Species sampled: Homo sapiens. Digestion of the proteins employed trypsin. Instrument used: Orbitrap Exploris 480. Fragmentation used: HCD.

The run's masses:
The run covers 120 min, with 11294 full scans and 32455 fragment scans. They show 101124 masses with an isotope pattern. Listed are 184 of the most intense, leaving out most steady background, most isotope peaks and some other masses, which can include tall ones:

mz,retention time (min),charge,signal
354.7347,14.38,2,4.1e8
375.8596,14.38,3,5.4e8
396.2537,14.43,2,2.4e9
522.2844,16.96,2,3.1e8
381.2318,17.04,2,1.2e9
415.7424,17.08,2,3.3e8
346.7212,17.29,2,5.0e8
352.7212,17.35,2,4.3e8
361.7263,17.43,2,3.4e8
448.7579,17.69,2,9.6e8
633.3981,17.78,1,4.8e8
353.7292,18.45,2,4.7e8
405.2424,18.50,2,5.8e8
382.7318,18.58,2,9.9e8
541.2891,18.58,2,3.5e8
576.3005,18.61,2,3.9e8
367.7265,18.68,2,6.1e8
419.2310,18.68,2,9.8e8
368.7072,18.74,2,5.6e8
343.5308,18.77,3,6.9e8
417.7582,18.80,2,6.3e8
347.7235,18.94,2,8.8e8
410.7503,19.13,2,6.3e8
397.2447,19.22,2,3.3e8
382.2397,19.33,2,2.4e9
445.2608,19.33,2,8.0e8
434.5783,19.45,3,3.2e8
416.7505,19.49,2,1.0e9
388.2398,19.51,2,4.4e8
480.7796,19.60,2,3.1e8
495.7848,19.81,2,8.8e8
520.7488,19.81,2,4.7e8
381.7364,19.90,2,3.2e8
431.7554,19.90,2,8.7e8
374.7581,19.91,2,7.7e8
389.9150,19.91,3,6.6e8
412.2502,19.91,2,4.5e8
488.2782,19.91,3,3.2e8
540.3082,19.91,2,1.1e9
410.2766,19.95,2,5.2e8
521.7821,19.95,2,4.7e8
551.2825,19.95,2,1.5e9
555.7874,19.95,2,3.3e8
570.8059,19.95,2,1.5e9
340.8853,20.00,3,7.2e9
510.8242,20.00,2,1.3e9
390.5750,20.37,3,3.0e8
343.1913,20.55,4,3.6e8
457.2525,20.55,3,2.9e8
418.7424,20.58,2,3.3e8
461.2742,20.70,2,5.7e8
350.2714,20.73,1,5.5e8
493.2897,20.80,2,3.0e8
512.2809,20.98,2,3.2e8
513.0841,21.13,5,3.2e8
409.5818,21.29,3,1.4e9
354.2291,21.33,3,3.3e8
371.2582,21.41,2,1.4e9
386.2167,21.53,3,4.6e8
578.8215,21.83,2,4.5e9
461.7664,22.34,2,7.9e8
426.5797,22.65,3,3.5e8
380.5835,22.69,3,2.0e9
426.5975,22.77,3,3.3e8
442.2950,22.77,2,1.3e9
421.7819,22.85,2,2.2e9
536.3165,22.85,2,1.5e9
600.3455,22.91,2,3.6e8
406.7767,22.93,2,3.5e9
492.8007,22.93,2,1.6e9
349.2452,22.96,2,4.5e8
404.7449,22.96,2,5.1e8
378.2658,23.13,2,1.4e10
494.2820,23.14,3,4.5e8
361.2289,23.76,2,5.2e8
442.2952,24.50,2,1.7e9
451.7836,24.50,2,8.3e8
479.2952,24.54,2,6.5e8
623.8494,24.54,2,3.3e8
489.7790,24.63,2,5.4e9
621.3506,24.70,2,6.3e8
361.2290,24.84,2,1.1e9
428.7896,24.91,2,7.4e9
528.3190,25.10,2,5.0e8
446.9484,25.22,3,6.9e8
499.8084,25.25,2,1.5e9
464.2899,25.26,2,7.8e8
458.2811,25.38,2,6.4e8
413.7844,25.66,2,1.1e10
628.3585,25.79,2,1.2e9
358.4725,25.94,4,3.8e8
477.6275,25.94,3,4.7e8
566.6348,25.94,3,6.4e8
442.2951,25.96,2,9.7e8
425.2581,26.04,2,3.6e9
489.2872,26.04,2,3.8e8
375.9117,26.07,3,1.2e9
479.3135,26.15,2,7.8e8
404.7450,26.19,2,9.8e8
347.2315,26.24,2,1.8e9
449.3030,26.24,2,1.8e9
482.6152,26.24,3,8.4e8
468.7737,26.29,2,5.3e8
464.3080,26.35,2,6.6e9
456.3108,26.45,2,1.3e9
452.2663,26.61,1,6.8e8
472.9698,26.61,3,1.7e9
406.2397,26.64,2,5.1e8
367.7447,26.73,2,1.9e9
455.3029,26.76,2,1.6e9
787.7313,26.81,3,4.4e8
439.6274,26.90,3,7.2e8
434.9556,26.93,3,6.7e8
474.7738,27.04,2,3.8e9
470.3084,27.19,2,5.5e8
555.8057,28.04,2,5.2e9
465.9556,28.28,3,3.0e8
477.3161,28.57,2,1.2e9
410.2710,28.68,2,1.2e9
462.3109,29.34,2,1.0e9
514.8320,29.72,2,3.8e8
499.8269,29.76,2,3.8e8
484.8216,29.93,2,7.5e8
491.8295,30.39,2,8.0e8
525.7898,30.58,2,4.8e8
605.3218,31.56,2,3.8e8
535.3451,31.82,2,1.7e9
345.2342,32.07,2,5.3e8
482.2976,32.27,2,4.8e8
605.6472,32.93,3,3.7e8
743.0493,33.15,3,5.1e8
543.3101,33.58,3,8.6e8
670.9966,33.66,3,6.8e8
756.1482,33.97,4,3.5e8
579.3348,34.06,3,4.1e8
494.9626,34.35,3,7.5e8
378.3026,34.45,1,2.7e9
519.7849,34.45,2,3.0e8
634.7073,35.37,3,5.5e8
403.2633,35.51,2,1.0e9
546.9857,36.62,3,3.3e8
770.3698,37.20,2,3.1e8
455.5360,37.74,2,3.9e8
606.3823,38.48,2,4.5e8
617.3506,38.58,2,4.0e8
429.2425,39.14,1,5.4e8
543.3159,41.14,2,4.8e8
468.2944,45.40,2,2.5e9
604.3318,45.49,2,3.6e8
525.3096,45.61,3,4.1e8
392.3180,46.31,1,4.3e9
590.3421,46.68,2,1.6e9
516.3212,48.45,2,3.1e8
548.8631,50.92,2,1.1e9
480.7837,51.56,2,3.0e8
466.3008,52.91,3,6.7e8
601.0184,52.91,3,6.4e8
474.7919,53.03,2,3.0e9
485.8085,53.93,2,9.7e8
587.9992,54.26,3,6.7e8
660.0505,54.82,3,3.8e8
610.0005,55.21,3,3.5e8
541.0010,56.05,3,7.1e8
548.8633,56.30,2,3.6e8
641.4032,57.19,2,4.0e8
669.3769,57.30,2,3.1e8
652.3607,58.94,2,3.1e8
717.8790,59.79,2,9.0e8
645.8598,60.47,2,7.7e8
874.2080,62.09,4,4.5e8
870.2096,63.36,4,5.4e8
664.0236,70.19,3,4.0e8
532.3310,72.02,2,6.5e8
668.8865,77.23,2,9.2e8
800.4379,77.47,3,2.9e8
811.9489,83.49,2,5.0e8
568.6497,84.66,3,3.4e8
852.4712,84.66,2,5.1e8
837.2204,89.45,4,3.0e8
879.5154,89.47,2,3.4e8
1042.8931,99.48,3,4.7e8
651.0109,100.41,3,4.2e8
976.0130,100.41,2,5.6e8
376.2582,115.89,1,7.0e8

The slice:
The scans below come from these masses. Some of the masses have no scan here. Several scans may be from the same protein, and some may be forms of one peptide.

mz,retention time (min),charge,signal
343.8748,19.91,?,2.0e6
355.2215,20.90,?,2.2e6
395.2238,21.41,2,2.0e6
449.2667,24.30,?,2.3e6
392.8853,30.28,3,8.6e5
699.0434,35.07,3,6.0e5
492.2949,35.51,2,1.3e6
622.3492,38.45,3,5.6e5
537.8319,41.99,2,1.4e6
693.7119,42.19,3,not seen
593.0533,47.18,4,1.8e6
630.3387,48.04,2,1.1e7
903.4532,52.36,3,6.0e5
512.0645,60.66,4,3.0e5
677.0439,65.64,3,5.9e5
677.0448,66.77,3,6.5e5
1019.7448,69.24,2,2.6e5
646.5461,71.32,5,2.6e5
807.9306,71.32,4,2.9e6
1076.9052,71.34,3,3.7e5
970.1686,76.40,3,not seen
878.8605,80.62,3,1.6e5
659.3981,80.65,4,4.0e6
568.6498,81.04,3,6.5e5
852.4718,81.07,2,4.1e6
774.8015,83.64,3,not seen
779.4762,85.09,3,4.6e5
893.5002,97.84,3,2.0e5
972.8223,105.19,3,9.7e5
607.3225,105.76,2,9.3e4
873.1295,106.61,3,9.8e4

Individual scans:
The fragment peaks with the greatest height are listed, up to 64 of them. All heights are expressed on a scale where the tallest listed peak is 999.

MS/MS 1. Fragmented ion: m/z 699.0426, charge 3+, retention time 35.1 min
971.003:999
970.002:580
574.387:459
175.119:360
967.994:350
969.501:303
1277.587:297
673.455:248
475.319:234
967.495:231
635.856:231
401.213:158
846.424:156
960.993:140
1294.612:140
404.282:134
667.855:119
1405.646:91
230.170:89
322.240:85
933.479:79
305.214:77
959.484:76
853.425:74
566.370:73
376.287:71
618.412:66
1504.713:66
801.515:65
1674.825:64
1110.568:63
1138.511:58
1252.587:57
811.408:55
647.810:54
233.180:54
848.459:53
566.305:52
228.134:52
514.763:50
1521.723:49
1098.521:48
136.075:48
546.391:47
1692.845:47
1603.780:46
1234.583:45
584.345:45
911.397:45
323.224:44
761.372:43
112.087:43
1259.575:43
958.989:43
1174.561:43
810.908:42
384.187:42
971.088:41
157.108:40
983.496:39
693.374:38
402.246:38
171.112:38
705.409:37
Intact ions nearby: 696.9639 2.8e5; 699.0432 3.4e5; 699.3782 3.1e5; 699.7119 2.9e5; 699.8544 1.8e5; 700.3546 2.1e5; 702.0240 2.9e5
Shortlist: no peptide assigned

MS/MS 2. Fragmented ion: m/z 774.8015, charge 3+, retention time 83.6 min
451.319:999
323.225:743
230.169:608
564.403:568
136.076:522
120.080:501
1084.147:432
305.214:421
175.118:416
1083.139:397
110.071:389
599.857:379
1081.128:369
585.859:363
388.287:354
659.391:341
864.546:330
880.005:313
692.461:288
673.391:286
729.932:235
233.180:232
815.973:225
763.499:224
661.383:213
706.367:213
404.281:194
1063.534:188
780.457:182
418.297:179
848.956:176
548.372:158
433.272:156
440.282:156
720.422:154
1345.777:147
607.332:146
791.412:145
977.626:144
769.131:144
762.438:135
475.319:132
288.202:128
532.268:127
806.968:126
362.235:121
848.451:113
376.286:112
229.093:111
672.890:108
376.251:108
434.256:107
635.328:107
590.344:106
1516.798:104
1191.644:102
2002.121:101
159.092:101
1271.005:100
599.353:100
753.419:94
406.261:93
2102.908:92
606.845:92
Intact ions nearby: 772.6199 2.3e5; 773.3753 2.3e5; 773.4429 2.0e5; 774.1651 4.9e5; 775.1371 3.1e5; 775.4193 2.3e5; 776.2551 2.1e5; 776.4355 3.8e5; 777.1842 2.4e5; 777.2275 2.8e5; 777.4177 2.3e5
Shortlist:
#1 (+304.21)-QK(+304.21)EGFFLTAQLK(+304.21) | 99%
Ions assigned: 451.319 -> y1; 564.403 -> y2; 692.461 -> y3; 763.499 -> y4; 864.546 -> y5; 977.626 -> y6; 433.272 -> b1; 599.857 -> b5++; 1345.777 -> b6; 673.391 -> b6++; 729.932 -> b7++; 780.457 -> b8++; 815.973 -> b9++; 880.005 -> b10++; 806.968 -> b9-H2O++; 769.131 -> precursor-NH3+++; 120.080 -> immonium F; 305.214 -> whole tag

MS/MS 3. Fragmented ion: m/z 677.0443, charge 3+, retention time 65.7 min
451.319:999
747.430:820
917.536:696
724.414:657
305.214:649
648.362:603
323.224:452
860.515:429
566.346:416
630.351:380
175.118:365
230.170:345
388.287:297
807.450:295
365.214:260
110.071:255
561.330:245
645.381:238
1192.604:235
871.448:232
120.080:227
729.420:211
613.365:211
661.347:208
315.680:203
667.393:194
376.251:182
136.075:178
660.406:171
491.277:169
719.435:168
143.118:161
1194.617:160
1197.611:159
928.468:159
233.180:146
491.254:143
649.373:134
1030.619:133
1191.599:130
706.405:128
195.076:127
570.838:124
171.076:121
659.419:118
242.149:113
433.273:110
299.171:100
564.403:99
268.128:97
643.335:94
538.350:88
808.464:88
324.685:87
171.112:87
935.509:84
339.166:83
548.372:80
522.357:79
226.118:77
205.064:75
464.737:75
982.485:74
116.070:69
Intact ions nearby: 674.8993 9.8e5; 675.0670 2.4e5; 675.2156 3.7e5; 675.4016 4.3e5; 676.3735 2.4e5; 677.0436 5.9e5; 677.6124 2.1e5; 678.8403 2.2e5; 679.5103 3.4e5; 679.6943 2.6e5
Shortlist:
#1 (+304.21)-AGQSVIGLQM(+15.99)GTN(+0.98)K(+304.21) | 99%
Ions assigned: 451.319 -> y1; 566.346 -> y2; 667.393 -> y3; 724.414 -> y4; 871.448 -> y5; 376.251 -> b1; 433.273 -> b2; 561.330 -> b3; 648.362 -> b4; 747.430 -> b5; 860.515 -> b6; 917.536 -> b7; 1030.619 -> b8; 706.405 -> y4-H2O; 807.450 -> y5-CH4SO; 935.509 -> y6-CH4SO; 982.485 -> y6-NH3; 491.254 -> y6-H2O++; 630.351 -> b4-H2O; 729.420 -> b5-H2O; 719.435 -> a5; 143.118 -> internal-IG-CO; 171.112 -> internal-IG; 205.064 -> internal-M(+15.99)G; 242.149 -> internal-LQ; 299.171 -> internal-GLQ; 305.214 -> whole tag

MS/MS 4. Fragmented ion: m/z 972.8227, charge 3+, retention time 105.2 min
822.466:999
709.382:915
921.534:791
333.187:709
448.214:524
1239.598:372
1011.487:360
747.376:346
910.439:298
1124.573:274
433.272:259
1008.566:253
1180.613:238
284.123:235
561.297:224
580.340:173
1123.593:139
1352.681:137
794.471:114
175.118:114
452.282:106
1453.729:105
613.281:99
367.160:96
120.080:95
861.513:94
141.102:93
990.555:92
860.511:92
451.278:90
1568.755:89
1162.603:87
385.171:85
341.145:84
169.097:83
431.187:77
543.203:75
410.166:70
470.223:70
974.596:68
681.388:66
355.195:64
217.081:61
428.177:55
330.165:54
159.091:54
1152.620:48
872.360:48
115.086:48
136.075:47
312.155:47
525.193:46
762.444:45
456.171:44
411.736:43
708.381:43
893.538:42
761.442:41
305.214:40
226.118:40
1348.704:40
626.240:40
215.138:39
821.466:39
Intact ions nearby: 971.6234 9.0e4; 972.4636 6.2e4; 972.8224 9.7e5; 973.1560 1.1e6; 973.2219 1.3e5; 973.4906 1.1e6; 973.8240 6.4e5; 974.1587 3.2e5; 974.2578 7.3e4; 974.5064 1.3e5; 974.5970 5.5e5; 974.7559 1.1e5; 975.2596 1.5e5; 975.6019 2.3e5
Shortlist:
#1 (+304.21)-QFEIVSN(+0.98)GPADTLDLTYWIDGTR | 99%
Ions assigned: 175.118 -> y1; 333.187 -> y3; 448.214 -> y4; 561.297 -> y5; 747.376 -> y6; 910.439 -> y7; 1011.487 -> y8; 1124.573 -> y9; 1239.598 -> y10; 1352.681 -> y11; 1453.729 -> y12; 1568.755 -> y13; 433.272 -> b1; 580.340 -> b2; 709.382 -> b3; 822.466 -> b4; 921.534 -> b5; 1008.566 -> b6; 1123.593 -> b7; 1180.613 -> b8; 1348.704 -> b10; 431.187 -> y4-NH3; 990.555 -> b6-H2O; 1162.603 -> b8-H2O; 681.388 -> a3; 794.471 -> a4; 893.538 -> a5; 1152.620 -> a8; 141.102 -> internal-PA-CO; 169.097 -> internal-PA; 215.138 -> internal-TL; 217.081 -> internal-DT; 226.118 -> internal-GPA; 284.123 -> internal-PAD; 312.155 -> internal-DTL-H2O; 330.165 -> internal-DTL; 341.145 -> internal-N(+0.98)GPA; 385.171 -> internal-PADT; 613.281 -> internal-PADTLD; 120.080 -> immonium F; 136.075 -> immonium Y; 159.091 -> immonium W; 305.214 -> whole tag

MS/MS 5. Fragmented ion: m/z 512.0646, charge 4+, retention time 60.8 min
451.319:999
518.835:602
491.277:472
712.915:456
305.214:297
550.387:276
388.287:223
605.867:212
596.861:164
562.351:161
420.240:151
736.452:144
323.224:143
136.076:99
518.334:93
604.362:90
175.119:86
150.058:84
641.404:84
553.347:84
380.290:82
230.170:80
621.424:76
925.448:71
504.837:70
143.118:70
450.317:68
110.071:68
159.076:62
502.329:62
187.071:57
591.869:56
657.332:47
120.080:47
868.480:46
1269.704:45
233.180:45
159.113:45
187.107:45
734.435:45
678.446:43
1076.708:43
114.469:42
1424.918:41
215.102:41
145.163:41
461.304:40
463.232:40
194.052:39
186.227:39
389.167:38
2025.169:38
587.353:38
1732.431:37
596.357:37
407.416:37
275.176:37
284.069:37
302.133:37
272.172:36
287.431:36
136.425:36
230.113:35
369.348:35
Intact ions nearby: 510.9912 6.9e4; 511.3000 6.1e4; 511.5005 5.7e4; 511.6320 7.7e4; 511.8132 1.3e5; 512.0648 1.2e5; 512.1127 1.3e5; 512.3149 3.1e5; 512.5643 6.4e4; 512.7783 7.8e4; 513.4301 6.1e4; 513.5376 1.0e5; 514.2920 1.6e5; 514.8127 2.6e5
Shortlist:
#1 (+304.21)-DALK(+304.21)SSVDAVK(+304.21) | 99%
Ions assigned: 451.319 -> y1; 550.387 -> y2; 621.424 -> y3; 736.452 -> y4; 420.240 -> b1; 491.277 -> b2; 604.362 -> b3; 518.835 -> b4++; 562.351 -> b5++; 605.867 -> b6++; 712.915 -> b8++; 553.347 -> b5-H2O++; 596.861 -> b6-H2O++; 159.076 -> internal-DA-CO; 159.113 -> internal-SV-CO; 187.071 -> internal-DA; 187.107 -> internal-SV; 215.102 -> internal-VD; 302.133 -> internal-SVD; 389.167 -> internal-SSVD; 305.214 -> whole tag

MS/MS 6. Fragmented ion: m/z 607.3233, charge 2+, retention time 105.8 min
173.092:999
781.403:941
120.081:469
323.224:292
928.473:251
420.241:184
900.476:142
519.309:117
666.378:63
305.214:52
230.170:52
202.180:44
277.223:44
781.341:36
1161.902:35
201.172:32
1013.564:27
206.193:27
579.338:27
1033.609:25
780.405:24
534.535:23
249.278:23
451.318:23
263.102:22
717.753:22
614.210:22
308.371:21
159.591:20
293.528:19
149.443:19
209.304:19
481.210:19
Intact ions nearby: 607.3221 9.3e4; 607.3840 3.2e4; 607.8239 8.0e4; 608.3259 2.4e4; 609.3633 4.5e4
Shortlist:
#1 (+304.21)-DVFDFIPG | 98%
Ions assigned: 173.092 -> y2; 420.241 -> b1; 519.309 -> b2; 666.378 -> b3; 781.403 -> b4; 928.473 -> b5; 900.476 -> a5; 263.102 -> internal-FD; 120.081 -> immonium F; 305.214 -> whole tag

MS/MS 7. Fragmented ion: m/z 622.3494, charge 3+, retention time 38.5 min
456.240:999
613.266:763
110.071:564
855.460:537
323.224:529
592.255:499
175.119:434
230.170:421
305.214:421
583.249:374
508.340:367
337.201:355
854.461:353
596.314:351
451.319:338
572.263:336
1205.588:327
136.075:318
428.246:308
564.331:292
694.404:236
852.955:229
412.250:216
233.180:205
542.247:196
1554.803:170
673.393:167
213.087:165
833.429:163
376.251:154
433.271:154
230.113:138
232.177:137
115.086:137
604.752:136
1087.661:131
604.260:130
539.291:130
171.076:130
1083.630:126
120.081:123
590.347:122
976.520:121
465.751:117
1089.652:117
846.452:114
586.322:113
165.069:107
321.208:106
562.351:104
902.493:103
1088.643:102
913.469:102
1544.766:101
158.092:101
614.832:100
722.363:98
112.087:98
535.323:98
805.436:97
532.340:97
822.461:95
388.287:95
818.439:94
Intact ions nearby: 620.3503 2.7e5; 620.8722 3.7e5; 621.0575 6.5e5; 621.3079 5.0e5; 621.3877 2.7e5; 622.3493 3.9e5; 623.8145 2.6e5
Shortlist:
#1 (+304.21)-RPDQQ(+0.98)LQGEGK(+304.21) | 45%
#2 (+304.21)-RPDQ(+0.98)QLQGEGK(+304.21) | 40%
The doubt is over which residue is modified.
Ions assigned under the best match: 451.319 -> y1; 508.340 -> y2; 694.404 -> y4; 822.461 -> y5; 673.393 -> b3; 337.201 -> b3++; 465.751 -> b5++; 586.322 -> b7++; 614.832 -> b8++; 805.436 -> y5-NH3; 913.469 -> b5-NH3; 112.087 -> immonium R-NH3; 305.214 -> whole tag

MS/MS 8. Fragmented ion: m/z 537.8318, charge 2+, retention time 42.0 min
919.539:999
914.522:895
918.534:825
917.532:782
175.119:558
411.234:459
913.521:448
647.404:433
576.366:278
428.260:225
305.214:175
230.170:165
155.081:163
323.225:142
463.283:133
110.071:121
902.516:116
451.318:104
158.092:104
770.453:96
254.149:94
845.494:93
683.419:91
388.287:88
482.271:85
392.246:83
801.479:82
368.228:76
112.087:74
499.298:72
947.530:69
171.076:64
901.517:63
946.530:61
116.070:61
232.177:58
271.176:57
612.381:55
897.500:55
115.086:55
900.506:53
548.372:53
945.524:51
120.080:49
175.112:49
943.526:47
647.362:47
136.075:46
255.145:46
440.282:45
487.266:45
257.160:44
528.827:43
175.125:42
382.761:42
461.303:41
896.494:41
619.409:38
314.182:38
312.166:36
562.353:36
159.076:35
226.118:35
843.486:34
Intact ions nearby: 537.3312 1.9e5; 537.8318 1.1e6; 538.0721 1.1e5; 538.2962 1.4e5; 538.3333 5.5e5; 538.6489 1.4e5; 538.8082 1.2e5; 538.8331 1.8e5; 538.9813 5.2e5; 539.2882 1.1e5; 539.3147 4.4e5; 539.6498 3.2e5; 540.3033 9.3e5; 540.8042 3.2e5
Shortlist:
#1 (+304.21)-SALAPGVR | 99%
Ions assigned: 175.119 -> y1; 428.260 -> y4; 499.298 -> y5; 612.381 -> y6; 683.419 -> y7; 392.246 -> b1; 463.283 -> b2; 576.366 -> b3; 647.404 -> b4; 801.479 -> b6; 158.092 -> y1-NH3; 257.160 -> y2-NH3; 314.182 -> y3-NH3; 411.234 -> y4-NH3; 482.271 -> y5-NH3; 548.372 -> a3; 619.409 -> a4; 528.827 -> precursor-H2O++; 226.118 -> internal-APG; 254.149 -> internal-PGV; 112.087 -> immonium R-NH3; 305.214 -> whole tag

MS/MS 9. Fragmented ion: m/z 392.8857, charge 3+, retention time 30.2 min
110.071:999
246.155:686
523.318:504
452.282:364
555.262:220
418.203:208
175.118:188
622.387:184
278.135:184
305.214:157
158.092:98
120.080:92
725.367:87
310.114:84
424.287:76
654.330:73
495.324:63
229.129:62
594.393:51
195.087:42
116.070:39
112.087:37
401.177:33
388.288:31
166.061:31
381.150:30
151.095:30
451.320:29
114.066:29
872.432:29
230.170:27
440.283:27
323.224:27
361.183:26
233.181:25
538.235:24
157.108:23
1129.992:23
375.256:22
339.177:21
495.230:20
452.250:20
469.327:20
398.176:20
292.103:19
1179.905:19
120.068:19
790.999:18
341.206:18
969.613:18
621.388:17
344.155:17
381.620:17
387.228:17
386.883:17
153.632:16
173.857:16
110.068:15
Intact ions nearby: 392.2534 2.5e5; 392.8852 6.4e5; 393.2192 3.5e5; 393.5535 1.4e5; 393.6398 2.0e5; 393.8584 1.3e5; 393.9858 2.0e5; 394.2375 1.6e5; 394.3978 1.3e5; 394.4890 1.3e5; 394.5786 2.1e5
Shortlist:
#1 (+304.21)-FAVHGDAR | 99%
Ions assigned: 175.118 -> y1; 246.155 -> y2; 361.183 -> y3; 418.203 -> y4; 555.262 -> y5; 278.135 -> y5++; 654.330 -> y6; 725.367 -> y7; 452.282 -> b1; 523.318 -> b2; 622.387 -> b3; 157.108 -> y1-H2O; 158.092 -> y1-NH3; 229.129 -> y2-NH3; 344.155 -> y3-NH3; 401.177 -> y4-NH3; 538.235 -> y5-NH3; 424.287 -> a1; 495.324 -> a2; 594.393 -> a3; 386.883 -> precursor-H2O+++; 195.087 -> internal-HG; 310.114 -> internal-HGD; 381.150 -> internal-HGDA; 110.071 -> immonium H; 112.087 -> immonium R-NH3; 120.080 -> immonium F; 305.214 -> whole tag

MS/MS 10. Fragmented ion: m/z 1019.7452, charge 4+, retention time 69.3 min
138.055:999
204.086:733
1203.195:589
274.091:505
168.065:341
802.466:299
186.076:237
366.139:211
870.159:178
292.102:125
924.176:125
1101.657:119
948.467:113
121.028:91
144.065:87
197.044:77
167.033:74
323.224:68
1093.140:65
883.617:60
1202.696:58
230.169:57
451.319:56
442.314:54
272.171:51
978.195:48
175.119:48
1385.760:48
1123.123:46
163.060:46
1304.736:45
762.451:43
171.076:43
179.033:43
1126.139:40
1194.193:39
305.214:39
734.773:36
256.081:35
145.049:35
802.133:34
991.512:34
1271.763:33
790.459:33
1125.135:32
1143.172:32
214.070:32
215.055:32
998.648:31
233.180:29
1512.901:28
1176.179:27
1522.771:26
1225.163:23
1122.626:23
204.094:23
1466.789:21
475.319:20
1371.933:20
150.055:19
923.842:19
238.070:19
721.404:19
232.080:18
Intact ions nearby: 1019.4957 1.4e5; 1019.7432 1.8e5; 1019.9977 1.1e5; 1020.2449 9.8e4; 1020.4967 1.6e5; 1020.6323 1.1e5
Shortlist:
#1 (+304.21)-N(+1872.65)VTAQIC(+57.02)IDK(+304.21)K(+304.21) via the M+1 peak | 90%
Ions assigned: 451.319 -> y1; 883.617 -> y2; 442.314 -> y2++; 998.648 -> y3; 1271.763 -> y5; 1512.901 -> y7; 138.055 -> HexNAc fragment; 144.065 -> HexNAc fragment; 168.065 -> HexNAc-2H2O; 186.076 -> HexNAc-H2O; 204.086 -> HexNAc; 274.091 -> NeuAc-H2O; 292.102 -> NeuAc; 366.139 -> HexHexNAc; 734.773 -> Y0+++; 802.466 -> Y1+++; 870.159 -> Y2+++; 924.176 -> Y3+++; 978.195 -> Y4+++; 1101.657 -> Y0++; 1203.195 -> Y1++; 1304.736 -> Y2++; 1385.760 -> Y3++; 1466.789 -> Y4++; 305.214 -> whole tag

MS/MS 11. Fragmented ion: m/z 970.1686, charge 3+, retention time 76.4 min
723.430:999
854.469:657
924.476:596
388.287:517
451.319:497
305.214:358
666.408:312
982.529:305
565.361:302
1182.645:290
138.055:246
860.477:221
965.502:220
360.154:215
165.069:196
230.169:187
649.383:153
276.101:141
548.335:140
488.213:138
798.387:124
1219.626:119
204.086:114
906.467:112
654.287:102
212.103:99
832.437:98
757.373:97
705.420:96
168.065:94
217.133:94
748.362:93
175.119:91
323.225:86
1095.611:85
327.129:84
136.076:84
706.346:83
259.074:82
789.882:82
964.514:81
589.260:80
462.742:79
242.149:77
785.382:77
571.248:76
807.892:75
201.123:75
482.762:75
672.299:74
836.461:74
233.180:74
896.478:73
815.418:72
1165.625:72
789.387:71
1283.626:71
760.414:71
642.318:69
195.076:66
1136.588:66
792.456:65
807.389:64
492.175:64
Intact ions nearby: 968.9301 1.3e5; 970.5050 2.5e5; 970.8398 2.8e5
Shortlist:
#1 M(+15.99)QTDK(+304.21)PFDQTTISLQMGTNK(+304.21) | 99%
Ions assigned: 451.319 -> y1; 565.361 -> y2; 666.408 -> y3; 723.430 -> y4; 854.469 -> y5; 982.529 -> y6; 1095.611 -> y7; 1182.645 -> y8; 276.101 -> b2; 492.175 -> b4; 924.476 -> b5; 462.742 -> b5++; 1283.626 -> b8; 642.318 -> b8++; 706.346 -> b9++; 807.389 -> b11++; 548.335 -> y2-NH3; 649.383 -> y3-NH3; 705.420 -> y4-H2O; 836.461 -> y5-H2O; 965.502 -> y6-NH3; 482.762 -> y6-H2O++; 1165.625 -> y8-NH3; 212.103 -> b2-CH4SO; 259.074 -> b2-NH3; 860.477 -> b5-CH4SO; 906.467 -> b5-H2O; 1219.626 -> b8-CH4SO; 748.362 -> b10-NH3++; 798.387 -> b11-H2O++; 896.478 -> a5; 201.123 -> internal-IS; 242.149 -> internal-LQ; 360.154 -> internal-PFD; 488.213 -> internal-PFDQ; 589.260 -> internal-PFDQT; 792.456 -> internal-DK(+304.21)PF; 305.214 -> whole tag; 807.892 -> b11++ iso1

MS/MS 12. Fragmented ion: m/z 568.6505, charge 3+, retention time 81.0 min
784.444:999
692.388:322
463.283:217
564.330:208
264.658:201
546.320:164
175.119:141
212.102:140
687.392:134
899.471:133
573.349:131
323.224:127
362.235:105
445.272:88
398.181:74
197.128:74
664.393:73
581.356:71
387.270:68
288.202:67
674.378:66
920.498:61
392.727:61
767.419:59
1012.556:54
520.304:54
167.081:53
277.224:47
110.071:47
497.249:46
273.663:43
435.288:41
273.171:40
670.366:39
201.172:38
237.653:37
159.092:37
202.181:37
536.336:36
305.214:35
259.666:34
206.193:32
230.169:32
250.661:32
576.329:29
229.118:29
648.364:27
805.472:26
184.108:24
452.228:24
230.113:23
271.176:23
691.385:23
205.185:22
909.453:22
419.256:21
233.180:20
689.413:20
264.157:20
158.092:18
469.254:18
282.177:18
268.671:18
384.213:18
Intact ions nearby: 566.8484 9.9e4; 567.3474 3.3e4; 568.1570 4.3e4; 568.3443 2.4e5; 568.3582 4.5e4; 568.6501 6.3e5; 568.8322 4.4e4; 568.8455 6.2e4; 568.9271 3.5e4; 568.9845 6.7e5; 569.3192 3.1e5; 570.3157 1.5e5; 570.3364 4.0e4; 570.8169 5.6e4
Shortlist:
#1 (+304.21)-GTTQIDPNWVIR | 99%
Ions assigned: 175.119 -> y1; 288.202 -> y2; 387.270 -> y3; 573.349 -> y4; 687.392 -> y5; 784.444 -> y6; 392.727 -> y6++; 899.471 -> y7; 1012.556 -> y8; 362.235 -> b1; 463.283 -> b2; 564.330 -> b3; 692.388 -> b4; 805.472 -> b5; 920.498 -> b6; 158.092 -> y1-NH3; 271.176 -> y2-NH3; 670.366 -> y5-NH3; 767.419 -> y6-NH3; 384.213 -> y6-NH3++; 445.272 -> b2-H2O; 546.320 -> b3-H2O; 674.378 -> b4-H2O; 435.288 -> a2; 536.336 -> a3; 664.393 -> a4; 184.108 -> internal-PN-CO; 212.102 -> internal-PN; 229.118 -> internal-ID; 230.113 -> internal-TQ; 398.181 -> internal-PNW; 497.249 -> internal-PNWV; 159.092 -> immonium W; 305.214 -> whole tag

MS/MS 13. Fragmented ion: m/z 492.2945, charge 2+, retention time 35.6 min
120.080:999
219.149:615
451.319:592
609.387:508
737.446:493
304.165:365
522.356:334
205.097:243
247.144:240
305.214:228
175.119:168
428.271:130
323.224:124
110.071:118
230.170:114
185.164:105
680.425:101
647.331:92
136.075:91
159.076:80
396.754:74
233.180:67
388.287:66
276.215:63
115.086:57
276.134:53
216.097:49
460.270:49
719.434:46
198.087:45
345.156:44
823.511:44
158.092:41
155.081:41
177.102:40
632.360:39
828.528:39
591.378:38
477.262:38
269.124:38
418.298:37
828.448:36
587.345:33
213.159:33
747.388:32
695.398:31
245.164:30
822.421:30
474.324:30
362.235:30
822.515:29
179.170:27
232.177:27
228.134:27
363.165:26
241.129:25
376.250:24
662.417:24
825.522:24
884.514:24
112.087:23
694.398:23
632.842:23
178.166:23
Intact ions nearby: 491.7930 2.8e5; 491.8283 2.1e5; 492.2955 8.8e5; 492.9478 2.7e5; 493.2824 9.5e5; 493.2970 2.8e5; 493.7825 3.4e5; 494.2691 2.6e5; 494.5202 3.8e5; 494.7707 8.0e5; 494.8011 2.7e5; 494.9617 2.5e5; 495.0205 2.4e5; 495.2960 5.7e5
Shortlist:
#1 VFGASAK(+304.21) | 99%
Ions assigned: 451.319 -> y1; 522.356 -> y2; 609.387 -> y3; 680.425 -> y4; 737.446 -> y5; 884.514 -> y6; 247.144 -> b2; 304.165 -> b3; 591.378 -> y3-H2O; 662.417 -> y4-H2O; 719.434 -> y5-H2O; 219.149 -> a2; 159.076 -> internal-AS; 177.102 -> internal-FG-CO; 198.087 -> internal-GAS-H2O; 205.097 -> internal-FG; 216.097 -> internal-GAS; 276.134 -> internal-FGA; 363.165 -> internal-FGAS; 120.080 -> immonium F; 305.214 -> whole tag

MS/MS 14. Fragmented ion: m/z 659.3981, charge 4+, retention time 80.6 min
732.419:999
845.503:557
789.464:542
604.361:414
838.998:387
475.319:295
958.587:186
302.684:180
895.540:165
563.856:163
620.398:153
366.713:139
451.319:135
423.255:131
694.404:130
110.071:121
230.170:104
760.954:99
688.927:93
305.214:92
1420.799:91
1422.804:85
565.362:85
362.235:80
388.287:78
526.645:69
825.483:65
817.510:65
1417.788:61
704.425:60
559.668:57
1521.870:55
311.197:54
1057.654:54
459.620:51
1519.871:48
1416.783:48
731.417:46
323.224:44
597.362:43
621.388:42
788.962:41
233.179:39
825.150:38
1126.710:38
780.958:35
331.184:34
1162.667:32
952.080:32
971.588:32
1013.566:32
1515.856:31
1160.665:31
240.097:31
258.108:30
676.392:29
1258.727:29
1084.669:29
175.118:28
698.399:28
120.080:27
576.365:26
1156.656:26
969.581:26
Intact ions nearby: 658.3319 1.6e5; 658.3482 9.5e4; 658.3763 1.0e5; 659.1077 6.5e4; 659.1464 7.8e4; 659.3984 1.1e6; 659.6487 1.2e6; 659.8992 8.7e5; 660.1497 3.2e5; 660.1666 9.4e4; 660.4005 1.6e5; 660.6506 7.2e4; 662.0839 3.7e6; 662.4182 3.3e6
Shortlist:
#1 (+304.21)-GLEQLLVGGSHLK(+304.21)ENK(+304.21) | 99%
Ions assigned: 451.319 -> y1; 565.362 -> y2; 694.404 -> y3; 1126.710 -> y4; 563.856 -> y4++; 620.398 -> y5++; 688.927 -> y6++; 459.620 -> y6+++; 760.954 -> y8++; 789.464 -> y9++; 526.645 -> y9+++; 838.998 -> y10++; 559.668 -> y10+++; 895.540 -> y11++; 597.362 -> y11+++; 952.080 -> y12++; 362.235 -> b1; 475.319 -> b2; 604.361 -> b3; 732.419 -> b4; 845.503 -> b5; 958.587 -> b6; 1057.654 -> b7; 1258.727 -> b10; 698.399 -> b11++; 676.392 -> y3-H2O; 780.958 -> y9-NH3++; 576.365 -> a3; 704.425 -> a4; 817.510 -> a5; 240.097 -> internal-EQ-H2O; 258.108 -> internal-EQ; 110.071 -> immonium H; 305.214 -> whole tag

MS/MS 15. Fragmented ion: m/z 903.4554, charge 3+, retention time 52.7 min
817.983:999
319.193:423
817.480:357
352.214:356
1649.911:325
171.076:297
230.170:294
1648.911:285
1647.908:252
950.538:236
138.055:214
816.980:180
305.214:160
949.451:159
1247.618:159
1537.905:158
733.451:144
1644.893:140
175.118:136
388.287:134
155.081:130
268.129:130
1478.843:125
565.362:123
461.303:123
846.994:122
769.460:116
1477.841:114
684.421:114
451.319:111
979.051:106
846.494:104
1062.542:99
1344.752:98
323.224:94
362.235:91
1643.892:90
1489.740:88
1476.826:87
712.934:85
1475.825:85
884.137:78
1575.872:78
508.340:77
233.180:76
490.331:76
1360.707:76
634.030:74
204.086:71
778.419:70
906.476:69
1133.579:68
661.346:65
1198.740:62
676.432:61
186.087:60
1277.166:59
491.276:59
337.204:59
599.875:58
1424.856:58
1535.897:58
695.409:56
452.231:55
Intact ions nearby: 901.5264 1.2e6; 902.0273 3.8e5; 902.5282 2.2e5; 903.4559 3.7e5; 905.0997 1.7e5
Shortlist:
#1 (+304.21)-KGC(+57.02)QQGQGAEINAISENTETLR | 50%
#2 K(+304.21)GC(+57.02)QQGQGAEINAISENTETLR | 40%
The doubt is over which residue is modified.
Ions assigned under the best match: 175.118 -> y1; 949.451 -> y8; 1062.542 -> y9; 1133.579 -> y10; 1247.618 -> y11; 1360.707 -> y12; 1489.740 -> y13; 490.331 -> b2; 778.419 -> b4; 906.476 -> b5; 305.214 -> whole tag

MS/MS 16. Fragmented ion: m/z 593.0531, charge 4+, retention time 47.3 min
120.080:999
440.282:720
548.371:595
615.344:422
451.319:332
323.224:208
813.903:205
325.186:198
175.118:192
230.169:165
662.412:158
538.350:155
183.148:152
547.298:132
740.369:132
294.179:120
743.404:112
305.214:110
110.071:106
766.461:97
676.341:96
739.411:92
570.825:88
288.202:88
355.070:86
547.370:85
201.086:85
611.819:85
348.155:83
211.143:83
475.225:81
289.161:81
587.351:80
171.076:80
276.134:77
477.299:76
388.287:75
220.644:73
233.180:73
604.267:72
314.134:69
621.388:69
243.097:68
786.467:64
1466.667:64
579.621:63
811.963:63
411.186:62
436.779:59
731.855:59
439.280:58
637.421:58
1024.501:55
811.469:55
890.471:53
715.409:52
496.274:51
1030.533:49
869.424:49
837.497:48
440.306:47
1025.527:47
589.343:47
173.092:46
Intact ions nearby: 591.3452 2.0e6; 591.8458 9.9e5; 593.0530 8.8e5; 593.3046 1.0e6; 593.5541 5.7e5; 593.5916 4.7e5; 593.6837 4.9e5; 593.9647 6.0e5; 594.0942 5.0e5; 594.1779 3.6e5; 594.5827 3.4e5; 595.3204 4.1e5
Shortlist:
#1 (+304.21)-YFQFQEEGK(+304.21)EGENR | 99%
Ions assigned: 175.118 -> y1; 289.161 -> y2; 475.225 -> y4; 604.267 -> y5; 547.298 -> y7++; 611.819 -> y8++; 676.341 -> y9++; 740.369 -> y10++; 813.903 -> y11++; 615.344 -> b2; 743.404 -> b3; 890.471 -> b4; 731.855 -> y10-NH3++; 869.424 -> y12-NH3++; 440.282 -> a1; 587.351 -> a2; 715.409 -> a3; 276.134 -> internal-FQ; 120.080 -> immonium F; 305.214 -> whole tag

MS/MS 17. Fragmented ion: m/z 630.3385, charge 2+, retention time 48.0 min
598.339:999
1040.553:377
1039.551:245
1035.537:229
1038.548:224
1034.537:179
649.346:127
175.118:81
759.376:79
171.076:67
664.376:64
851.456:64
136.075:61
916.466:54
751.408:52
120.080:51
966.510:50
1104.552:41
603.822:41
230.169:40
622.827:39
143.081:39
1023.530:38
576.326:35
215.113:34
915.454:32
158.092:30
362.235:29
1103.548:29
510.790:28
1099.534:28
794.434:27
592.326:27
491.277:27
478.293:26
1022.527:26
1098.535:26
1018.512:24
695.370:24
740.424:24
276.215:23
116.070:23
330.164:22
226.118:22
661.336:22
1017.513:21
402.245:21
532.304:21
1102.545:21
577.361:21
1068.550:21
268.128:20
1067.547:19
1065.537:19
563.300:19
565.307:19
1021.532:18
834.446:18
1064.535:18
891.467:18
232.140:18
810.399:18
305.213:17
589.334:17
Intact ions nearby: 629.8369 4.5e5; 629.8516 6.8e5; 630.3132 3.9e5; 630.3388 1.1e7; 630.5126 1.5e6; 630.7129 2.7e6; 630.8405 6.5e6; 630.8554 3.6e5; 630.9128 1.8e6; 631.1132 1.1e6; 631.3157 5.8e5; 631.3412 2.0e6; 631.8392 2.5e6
Shortlist:
#1 (+304.21)-GM(+15.99)SVYGLGR | 90%
Ions assigned: 175.118 -> y1; 232.140 -> y2; 402.245 -> y4; 565.307 -> y5; 664.376 -> y6; 751.408 -> y7; 362.235 -> b1; 695.370 -> b4; 915.454 -> b6; 158.092 -> y1-NH3; 215.113 -> y2-NH3; 834.446 -> y8-CH4SO; 532.304 -> b3-CH4SO; 794.434 -> b5-CH4SO; 851.456 -> b6-CH4SO; 1067.547 -> b8-H2O; 598.339 -> precursor-CH4SO++; 136.075 -> immonium Y; 305.213 -> whole tag; 1068.550 -> b8-H2O iso1

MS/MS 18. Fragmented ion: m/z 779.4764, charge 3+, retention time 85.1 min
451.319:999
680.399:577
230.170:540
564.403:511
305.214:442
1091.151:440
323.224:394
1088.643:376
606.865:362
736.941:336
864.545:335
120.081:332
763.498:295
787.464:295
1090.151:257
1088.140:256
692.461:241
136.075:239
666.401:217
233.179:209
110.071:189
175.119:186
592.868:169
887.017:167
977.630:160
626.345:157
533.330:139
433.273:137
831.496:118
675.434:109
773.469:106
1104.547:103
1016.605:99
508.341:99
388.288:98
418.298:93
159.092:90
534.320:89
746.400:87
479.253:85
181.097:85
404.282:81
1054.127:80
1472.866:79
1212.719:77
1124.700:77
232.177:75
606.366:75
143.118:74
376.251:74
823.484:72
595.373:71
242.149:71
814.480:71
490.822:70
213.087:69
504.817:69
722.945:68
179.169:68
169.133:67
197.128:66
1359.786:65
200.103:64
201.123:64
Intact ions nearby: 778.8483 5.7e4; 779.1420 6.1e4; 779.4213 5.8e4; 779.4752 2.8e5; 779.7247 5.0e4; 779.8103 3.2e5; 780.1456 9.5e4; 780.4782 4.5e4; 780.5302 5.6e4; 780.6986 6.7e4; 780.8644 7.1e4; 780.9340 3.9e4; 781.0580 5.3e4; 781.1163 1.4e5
Against scan 2, the neutral mass is about 14.02 Da heavier. The peaks in common include that scan's b1, y1, y2, y3, y4, y5 and y6. Shifted by that mass, divided by the ion's charge: that scan's b5++ to 606.865, b6 to 1359.786, b6++ to 680.399, b7++ to 736.941, b8++ to 787.464.
Shortlist:
#1 (+304.21)-QK(+304.21)E(+14.02)GFFLTAQLK(+304.21) | 90%
Ions assigned: 451.319 -> y1; 564.403 -> y2; 692.461 -> y3; 763.498 -> y4; 864.545 -> y5; 977.630 -> y6; 1124.700 -> y7; 433.273 -> b1; 504.817 -> b3++; 533.330 -> b4++; 1212.719 -> b5; 606.865 -> b5++; 1359.786 -> b6; 680.399 -> b6++; 1472.866 -> b7; 736.941 -> b7++; 787.464 -> b8++; 887.017 -> b10++; 675.434 -> y3-NH3; 773.469 -> precursor-H2O+++; 200.103 -> internal-AQ; 242.149 -> internal-QL; 120.081 -> immonium F; 305.214 -> whole tag

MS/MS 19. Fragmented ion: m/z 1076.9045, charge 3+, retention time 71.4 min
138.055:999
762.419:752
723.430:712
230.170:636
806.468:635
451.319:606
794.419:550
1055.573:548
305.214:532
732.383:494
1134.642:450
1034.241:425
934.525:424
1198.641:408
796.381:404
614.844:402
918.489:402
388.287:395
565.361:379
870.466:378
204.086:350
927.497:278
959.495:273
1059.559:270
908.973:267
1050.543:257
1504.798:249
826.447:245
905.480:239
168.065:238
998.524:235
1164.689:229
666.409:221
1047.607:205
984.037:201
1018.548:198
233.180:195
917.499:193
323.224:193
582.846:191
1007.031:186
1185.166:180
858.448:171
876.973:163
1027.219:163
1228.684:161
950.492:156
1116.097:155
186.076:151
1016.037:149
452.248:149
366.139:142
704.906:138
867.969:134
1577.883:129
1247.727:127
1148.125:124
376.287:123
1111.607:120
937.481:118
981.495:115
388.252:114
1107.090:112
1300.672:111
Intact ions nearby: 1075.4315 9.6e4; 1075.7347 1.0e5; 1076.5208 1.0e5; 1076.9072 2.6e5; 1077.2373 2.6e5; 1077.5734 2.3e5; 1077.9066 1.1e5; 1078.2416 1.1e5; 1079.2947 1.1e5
Relative to scan 11, the neutral mass is about 320.21 Da heavier. Shared peaks include that scan's y1, y2, y3 and y4.
Shortlist:
#1 (+304.21)-M(+15.99)QTDK(+304.21)PFDQTTISLQM(+15.99)GTNK(+304.21) | 99%
Ions assigned: 451.319 -> y1; 565.361 -> y2; 666.409 -> y3; 723.430 -> y4; 870.466 -> y5; 998.524 -> y6; 1111.607 -> y7; 1198.641 -> y8; 452.248 -> b1; 796.381 -> b4; 1228.684 -> b5; 614.844 -> b5++; 794.419 -> b8++; 858.448 -> b9++; 908.973 -> b10++; 959.495 -> b11++; 1016.037 -> b12++; 1059.559 -> b13++; 1116.097 -> b14++; 806.468 -> y5-CH4SO; 934.525 -> y6-CH4SO; 981.495 -> y6-NH3; 1047.607 -> y7-CH4SO; 1134.642 -> y8-CH4SO; 1247.727 -> y9-CH4SO; 1577.883 -> y12-CH4SO; 732.383 -> b4-CH4SO; 1164.689 -> b5-CH4SO; 950.492 -> b11-H2O++; 1007.031 -> b12-H2O++; 1050.543 -> b13-H2O++; 1107.090 -> b14-H2O++; 1055.573 -> precursor-CH4SO+++; 305.214 -> whole tag

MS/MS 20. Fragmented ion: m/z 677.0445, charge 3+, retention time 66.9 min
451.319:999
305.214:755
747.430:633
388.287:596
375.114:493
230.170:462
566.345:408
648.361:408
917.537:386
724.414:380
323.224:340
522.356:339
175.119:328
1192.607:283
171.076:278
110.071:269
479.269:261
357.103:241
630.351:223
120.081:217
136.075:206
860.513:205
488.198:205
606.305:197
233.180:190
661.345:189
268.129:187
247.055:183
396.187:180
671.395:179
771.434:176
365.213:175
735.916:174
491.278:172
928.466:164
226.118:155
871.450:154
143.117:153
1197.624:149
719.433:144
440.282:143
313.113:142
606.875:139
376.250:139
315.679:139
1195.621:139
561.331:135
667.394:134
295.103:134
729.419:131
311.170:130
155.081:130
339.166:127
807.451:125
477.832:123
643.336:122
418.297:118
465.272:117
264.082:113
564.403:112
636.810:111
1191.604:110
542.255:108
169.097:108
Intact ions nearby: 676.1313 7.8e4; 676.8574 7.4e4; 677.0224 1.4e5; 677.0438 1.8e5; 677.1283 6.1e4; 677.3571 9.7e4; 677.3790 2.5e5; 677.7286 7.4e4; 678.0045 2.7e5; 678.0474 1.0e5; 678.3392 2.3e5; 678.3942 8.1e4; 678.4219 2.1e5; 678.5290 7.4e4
The same precursor as scan 3. Recurring here: that scan's b5, b6, b7, y1, y2, y3, y4 and y5.
Shortlist:
#1 (+304.21)-AGQSVIGLQM(+15.99)GTN(+0.98)K(+304.21) | 99%
Ions assigned: 451.319 -> y1; 566.345 -> y2; 667.394 -> y3; 724.414 -> y4; 871.450 -> y5; 376.250 -> b1; 561.331 -> b3; 648.361 -> b4; 747.430 -> b5; 860.513 -> b6; 917.537 -> b7; 807.451 -> y5-CH4SO; 630.351 -> b4-H2O; 729.419 -> b5-H2O; 719.433 -> a5; 305.214 -> whole tag

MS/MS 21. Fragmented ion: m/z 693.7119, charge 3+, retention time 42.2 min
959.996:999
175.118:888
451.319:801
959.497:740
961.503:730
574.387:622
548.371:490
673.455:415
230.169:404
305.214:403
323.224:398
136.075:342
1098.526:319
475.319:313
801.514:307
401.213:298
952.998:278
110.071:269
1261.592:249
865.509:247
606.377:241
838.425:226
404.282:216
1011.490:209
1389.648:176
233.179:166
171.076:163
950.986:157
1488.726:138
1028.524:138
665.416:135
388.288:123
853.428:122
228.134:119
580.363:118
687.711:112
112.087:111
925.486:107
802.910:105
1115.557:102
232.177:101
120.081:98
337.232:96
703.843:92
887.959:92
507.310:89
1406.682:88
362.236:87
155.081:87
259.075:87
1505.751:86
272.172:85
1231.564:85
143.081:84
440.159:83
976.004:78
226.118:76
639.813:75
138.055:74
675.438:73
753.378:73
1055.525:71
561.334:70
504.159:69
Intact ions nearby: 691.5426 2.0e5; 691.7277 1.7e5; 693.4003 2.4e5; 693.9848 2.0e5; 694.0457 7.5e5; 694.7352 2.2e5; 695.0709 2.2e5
Shortlist:
#1 (+304.21)-VAVVQYSGTGQQRPER | 99%
Ions assigned: 175.118 -> y1; 401.213 -> y3; 1028.524 -> y9; 1115.557 -> y10; 639.813 -> y11++; 1406.682 -> y12; 703.843 -> y12++; 1505.751 -> y13; 753.378 -> y13++; 802.910 -> y14++; 838.425 -> y15++; 404.282 -> b1; 475.319 -> b2; 574.387 -> b3; 673.455 -> b4; 801.514 -> b5; 952.998 -> b15++; 853.428 -> y7-NH3; 1011.490 -> y9-NH3; 1098.526 -> y10-NH3; 1261.592 -> y11-NH3; 1389.648 -> y12-NH3; 1488.726 -> y13-NH3; 687.711 -> precursor-H2O+++; 228.134 -> internal-VQ; 112.087 -> immonium R-NH3; 136.075 -> immonium Y; 305.214 -> whole tag

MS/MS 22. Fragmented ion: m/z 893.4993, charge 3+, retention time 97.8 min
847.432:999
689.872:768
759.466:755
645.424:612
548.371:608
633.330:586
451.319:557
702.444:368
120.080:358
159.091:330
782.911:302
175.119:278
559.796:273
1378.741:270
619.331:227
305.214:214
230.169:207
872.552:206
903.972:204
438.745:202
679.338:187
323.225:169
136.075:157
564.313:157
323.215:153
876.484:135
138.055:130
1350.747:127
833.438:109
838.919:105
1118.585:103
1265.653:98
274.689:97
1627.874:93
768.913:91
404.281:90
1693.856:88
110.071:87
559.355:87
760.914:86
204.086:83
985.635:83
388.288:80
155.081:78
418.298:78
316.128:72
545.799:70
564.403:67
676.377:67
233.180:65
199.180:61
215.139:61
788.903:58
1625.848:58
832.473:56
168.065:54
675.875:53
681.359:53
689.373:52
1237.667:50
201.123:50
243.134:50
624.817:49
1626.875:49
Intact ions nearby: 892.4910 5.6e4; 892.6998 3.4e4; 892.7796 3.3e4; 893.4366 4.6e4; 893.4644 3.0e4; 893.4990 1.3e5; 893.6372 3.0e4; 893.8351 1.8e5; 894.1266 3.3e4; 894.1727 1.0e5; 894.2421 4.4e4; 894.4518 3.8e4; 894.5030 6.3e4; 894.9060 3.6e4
Shortlist:
#1 (+304.21)-RVSNDNQFLWELIGGPPK(+304.21) | 99%
Ions assigned: 451.319 -> y1; 548.371 -> y2; 274.689 -> y2++; 645.424 -> y3; 323.215 -> y3++; 702.444 -> y4; 759.466 -> y5; 872.552 -> y6; 985.635 -> y7; 876.484 -> b5; 438.745 -> b5++; 1118.585 -> b7; 559.796 -> b7++; 1265.653 -> b8; 633.330 -> b8++; 1378.741 -> b9; 689.872 -> b9++; 782.911 -> b10++; 1693.856 -> b11; 847.432 -> b11++; 903.972 -> b12++; 624.817 -> b8-NH3++; 681.359 -> b9-NH3++; 838.919 -> b11-NH3++; 1350.747 -> a9; 155.081 -> internal-GP; 215.139 -> internal-EL-CO; 243.134 -> internal-EL; 316.128 -> internal-WE; 120.080 -> immonium F; 159.091 -> immonium W; 305.214 -> whole tag

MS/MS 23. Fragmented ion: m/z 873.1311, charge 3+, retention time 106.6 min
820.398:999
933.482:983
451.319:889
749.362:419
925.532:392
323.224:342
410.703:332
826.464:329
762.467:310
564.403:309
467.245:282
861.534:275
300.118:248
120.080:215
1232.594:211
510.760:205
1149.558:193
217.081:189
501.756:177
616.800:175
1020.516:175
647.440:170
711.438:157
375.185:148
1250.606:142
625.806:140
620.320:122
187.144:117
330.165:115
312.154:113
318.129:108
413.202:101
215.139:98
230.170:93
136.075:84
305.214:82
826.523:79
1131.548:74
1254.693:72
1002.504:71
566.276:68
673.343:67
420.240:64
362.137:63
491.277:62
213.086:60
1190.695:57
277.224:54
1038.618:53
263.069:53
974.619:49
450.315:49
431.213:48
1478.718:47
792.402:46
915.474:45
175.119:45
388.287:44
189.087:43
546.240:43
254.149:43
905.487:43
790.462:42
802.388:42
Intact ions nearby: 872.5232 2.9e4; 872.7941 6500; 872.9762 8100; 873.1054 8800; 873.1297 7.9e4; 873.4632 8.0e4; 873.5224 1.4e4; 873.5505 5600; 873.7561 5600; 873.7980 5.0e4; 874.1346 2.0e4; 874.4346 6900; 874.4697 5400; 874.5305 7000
Shortlist:
#1 (+304.21)-DAEEAISQ(+0.98)TIDTIVDM(+15.99)IK(+304.21) | 99%
Ions assigned: 451.319 -> y1; 564.403 -> y2; 711.438 -> y3; 826.464 -> y4; 925.532 -> y5; 1038.618 -> y6; 1254.693 -> y8; 420.240 -> b1; 491.277 -> b2; 620.320 -> b3; 749.362 -> b4; 820.398 -> b5; 933.482 -> b6; 1020.516 -> b7; 1149.558 -> b8; 1250.606 -> b9; 1478.718 -> b11; 647.440 -> y3-CH4SO; 762.467 -> y4-CH4SO; 861.534 -> y5-CH4SO; 974.619 -> y6-CH4SO; 1190.695 -> y8-CH4SO; 802.388 -> b5-H2O; 915.474 -> b6-H2O; 1002.504 -> b7-H2O; 1131.548 -> b8-H2O; 1232.594 -> b9-H2O; 792.402 -> a5; 905.487 -> a6; 187.144 -> internal-TI-CO; 189.087 -> internal-SQ(+0.98)-CO; 215.139 -> internal-TI; 217.081 -> internal-SQ(+0.98); 263.069 -> internal-DM(+15.99); 300.118 -> internal-SQ(+0.98)T-H2O; 312.154 -> internal-ISQ(+0.98)-H2O; 318.129 -> internal-SQ(+0.98)T; 330.165 -> internal-ISQ(+0.98); 362.137 -> internal-VDM(+15.99); 431.213 -> internal-ISQ(+0.98)T; 305.214 -> whole tag

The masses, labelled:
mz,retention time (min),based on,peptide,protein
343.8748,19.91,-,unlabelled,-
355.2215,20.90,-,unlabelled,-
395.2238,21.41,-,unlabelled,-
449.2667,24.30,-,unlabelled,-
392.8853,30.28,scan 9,(+304.21)-FAVHGDAR,TPPP
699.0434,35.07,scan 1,unlabelled,-
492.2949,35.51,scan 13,VFGASAK(+304.21),GYG1
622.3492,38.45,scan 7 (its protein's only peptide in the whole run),(+304.21)-RPDQQ(+0.98)LQGEGK(+304.21) (site uncertain),SERBP1 (rests on one peptide)
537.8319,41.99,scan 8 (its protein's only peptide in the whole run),(+304.21)-SALAPGVR,RNF114 (rests on one peptide)
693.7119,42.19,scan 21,(+304.21)-VAVVQYSGTGQQRPER,COL6A1
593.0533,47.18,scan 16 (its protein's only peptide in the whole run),(+304.21)-YFQFQEEGK(+304.21)EGENR,ARPC2 (rests on one peptide)
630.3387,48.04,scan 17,(+304.21)-GM(+15.99)SVYGLGR,CNN3
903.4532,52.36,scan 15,(+304.21)-KGC(+57.02)QQGQGAEINAISENTETLR (site uncertain),THBS2
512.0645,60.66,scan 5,(+304.21)-DALK(+304.21)SSVDAVK(+304.21),COL6A1
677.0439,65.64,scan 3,(+304.21)-AGQSVIGLQM(+15.99)GTN(+0.98)K(+304.21),CNN3
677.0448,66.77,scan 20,(+304.21)-AGQSVIGLQM(+15.99)GTN(+0.98)K(+304.21),CNN3
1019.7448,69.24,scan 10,(+304.21)-N(+1872.65)VTAQIC(+57.02)IDK(+304.21)K(+304.21) via the M+1 peak,COL6A1
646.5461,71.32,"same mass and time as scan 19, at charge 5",(+304.21)-M(+15.99)QTDK(+304.21)PFDQTTISLQM(+15.99)GTNK(+304.21),CNN3
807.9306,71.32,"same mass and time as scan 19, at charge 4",(+304.21)-M(+15.99)QTDK(+304.21)PFDQTTISLQM(+15.99)GTNK(+304.21),CNN3
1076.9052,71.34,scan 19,(+304.21)-M(+15.99)QTDK(+304.21)PFDQTTISLQM(+15.99)GTNK(+304.21),CNN3
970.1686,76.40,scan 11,M(+15.99)QTDK(+304.21)PFDQTTISLQMGTNK(+304.21),CNN3
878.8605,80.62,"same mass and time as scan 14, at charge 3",(+304.21)-GLEQLLVGGSHLK(+304.21)ENK(+304.21),COL6A1
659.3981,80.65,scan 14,(+304.21)-GLEQLLVGGSHLK(+304.21)ENK(+304.21),COL6A1
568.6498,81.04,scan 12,(+304.21)-GTTQIDPNWVIR,THBS2
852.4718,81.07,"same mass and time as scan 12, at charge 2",(+304.21)-GTTQIDPNWVIR,THBS2
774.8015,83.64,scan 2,(+304.21)-QK(+304.21)EGFFLTAQLK(+304.21),THBS2
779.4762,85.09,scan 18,(+304.21)-QK(+304.21)E(+14.02)GFFLTAQLK(+304.21),THBS2
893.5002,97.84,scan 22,(+304.21)-RVSNDNQFLWELIGGPPK(+304.21),THBS2
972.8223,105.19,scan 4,(+304.21)-QFEIVSN(+0.98)GPADTLDLTYWIDGTR,THBS2
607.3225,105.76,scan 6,(+304.21)-DVFDFIPG,COL6A1
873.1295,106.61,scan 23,(+304.21)-DAEEAISQ(+0.98)TIDTIVDM(+15.99)IK(+304.21),COL6A1

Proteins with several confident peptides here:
- Scans 2, 4, 12, 15, 18 and 22: 5 peptides of Thrombospondin-2 (THBS2, P35442). These scans cover residues 80-91, 112-134, 224-245, 296-313 and 971-982 of its 1172 residues.
- Scans 3, 11, 17, 19 and 20: 3 peptides of Calponin-3 (CNN3, Q15417). These scans cover residues 159-172, 193-212 and 257-265 of its 329 residues.
- Scans 5, 6, 10, 14, 21 and 23: 6 peptides of Collagen alpha-1(VI) chain (COL6A1, P12109). These scans cover residues 111-121, 136-151, 223-240, 758-765, 804-814 and 873-888 of its 1028 residues.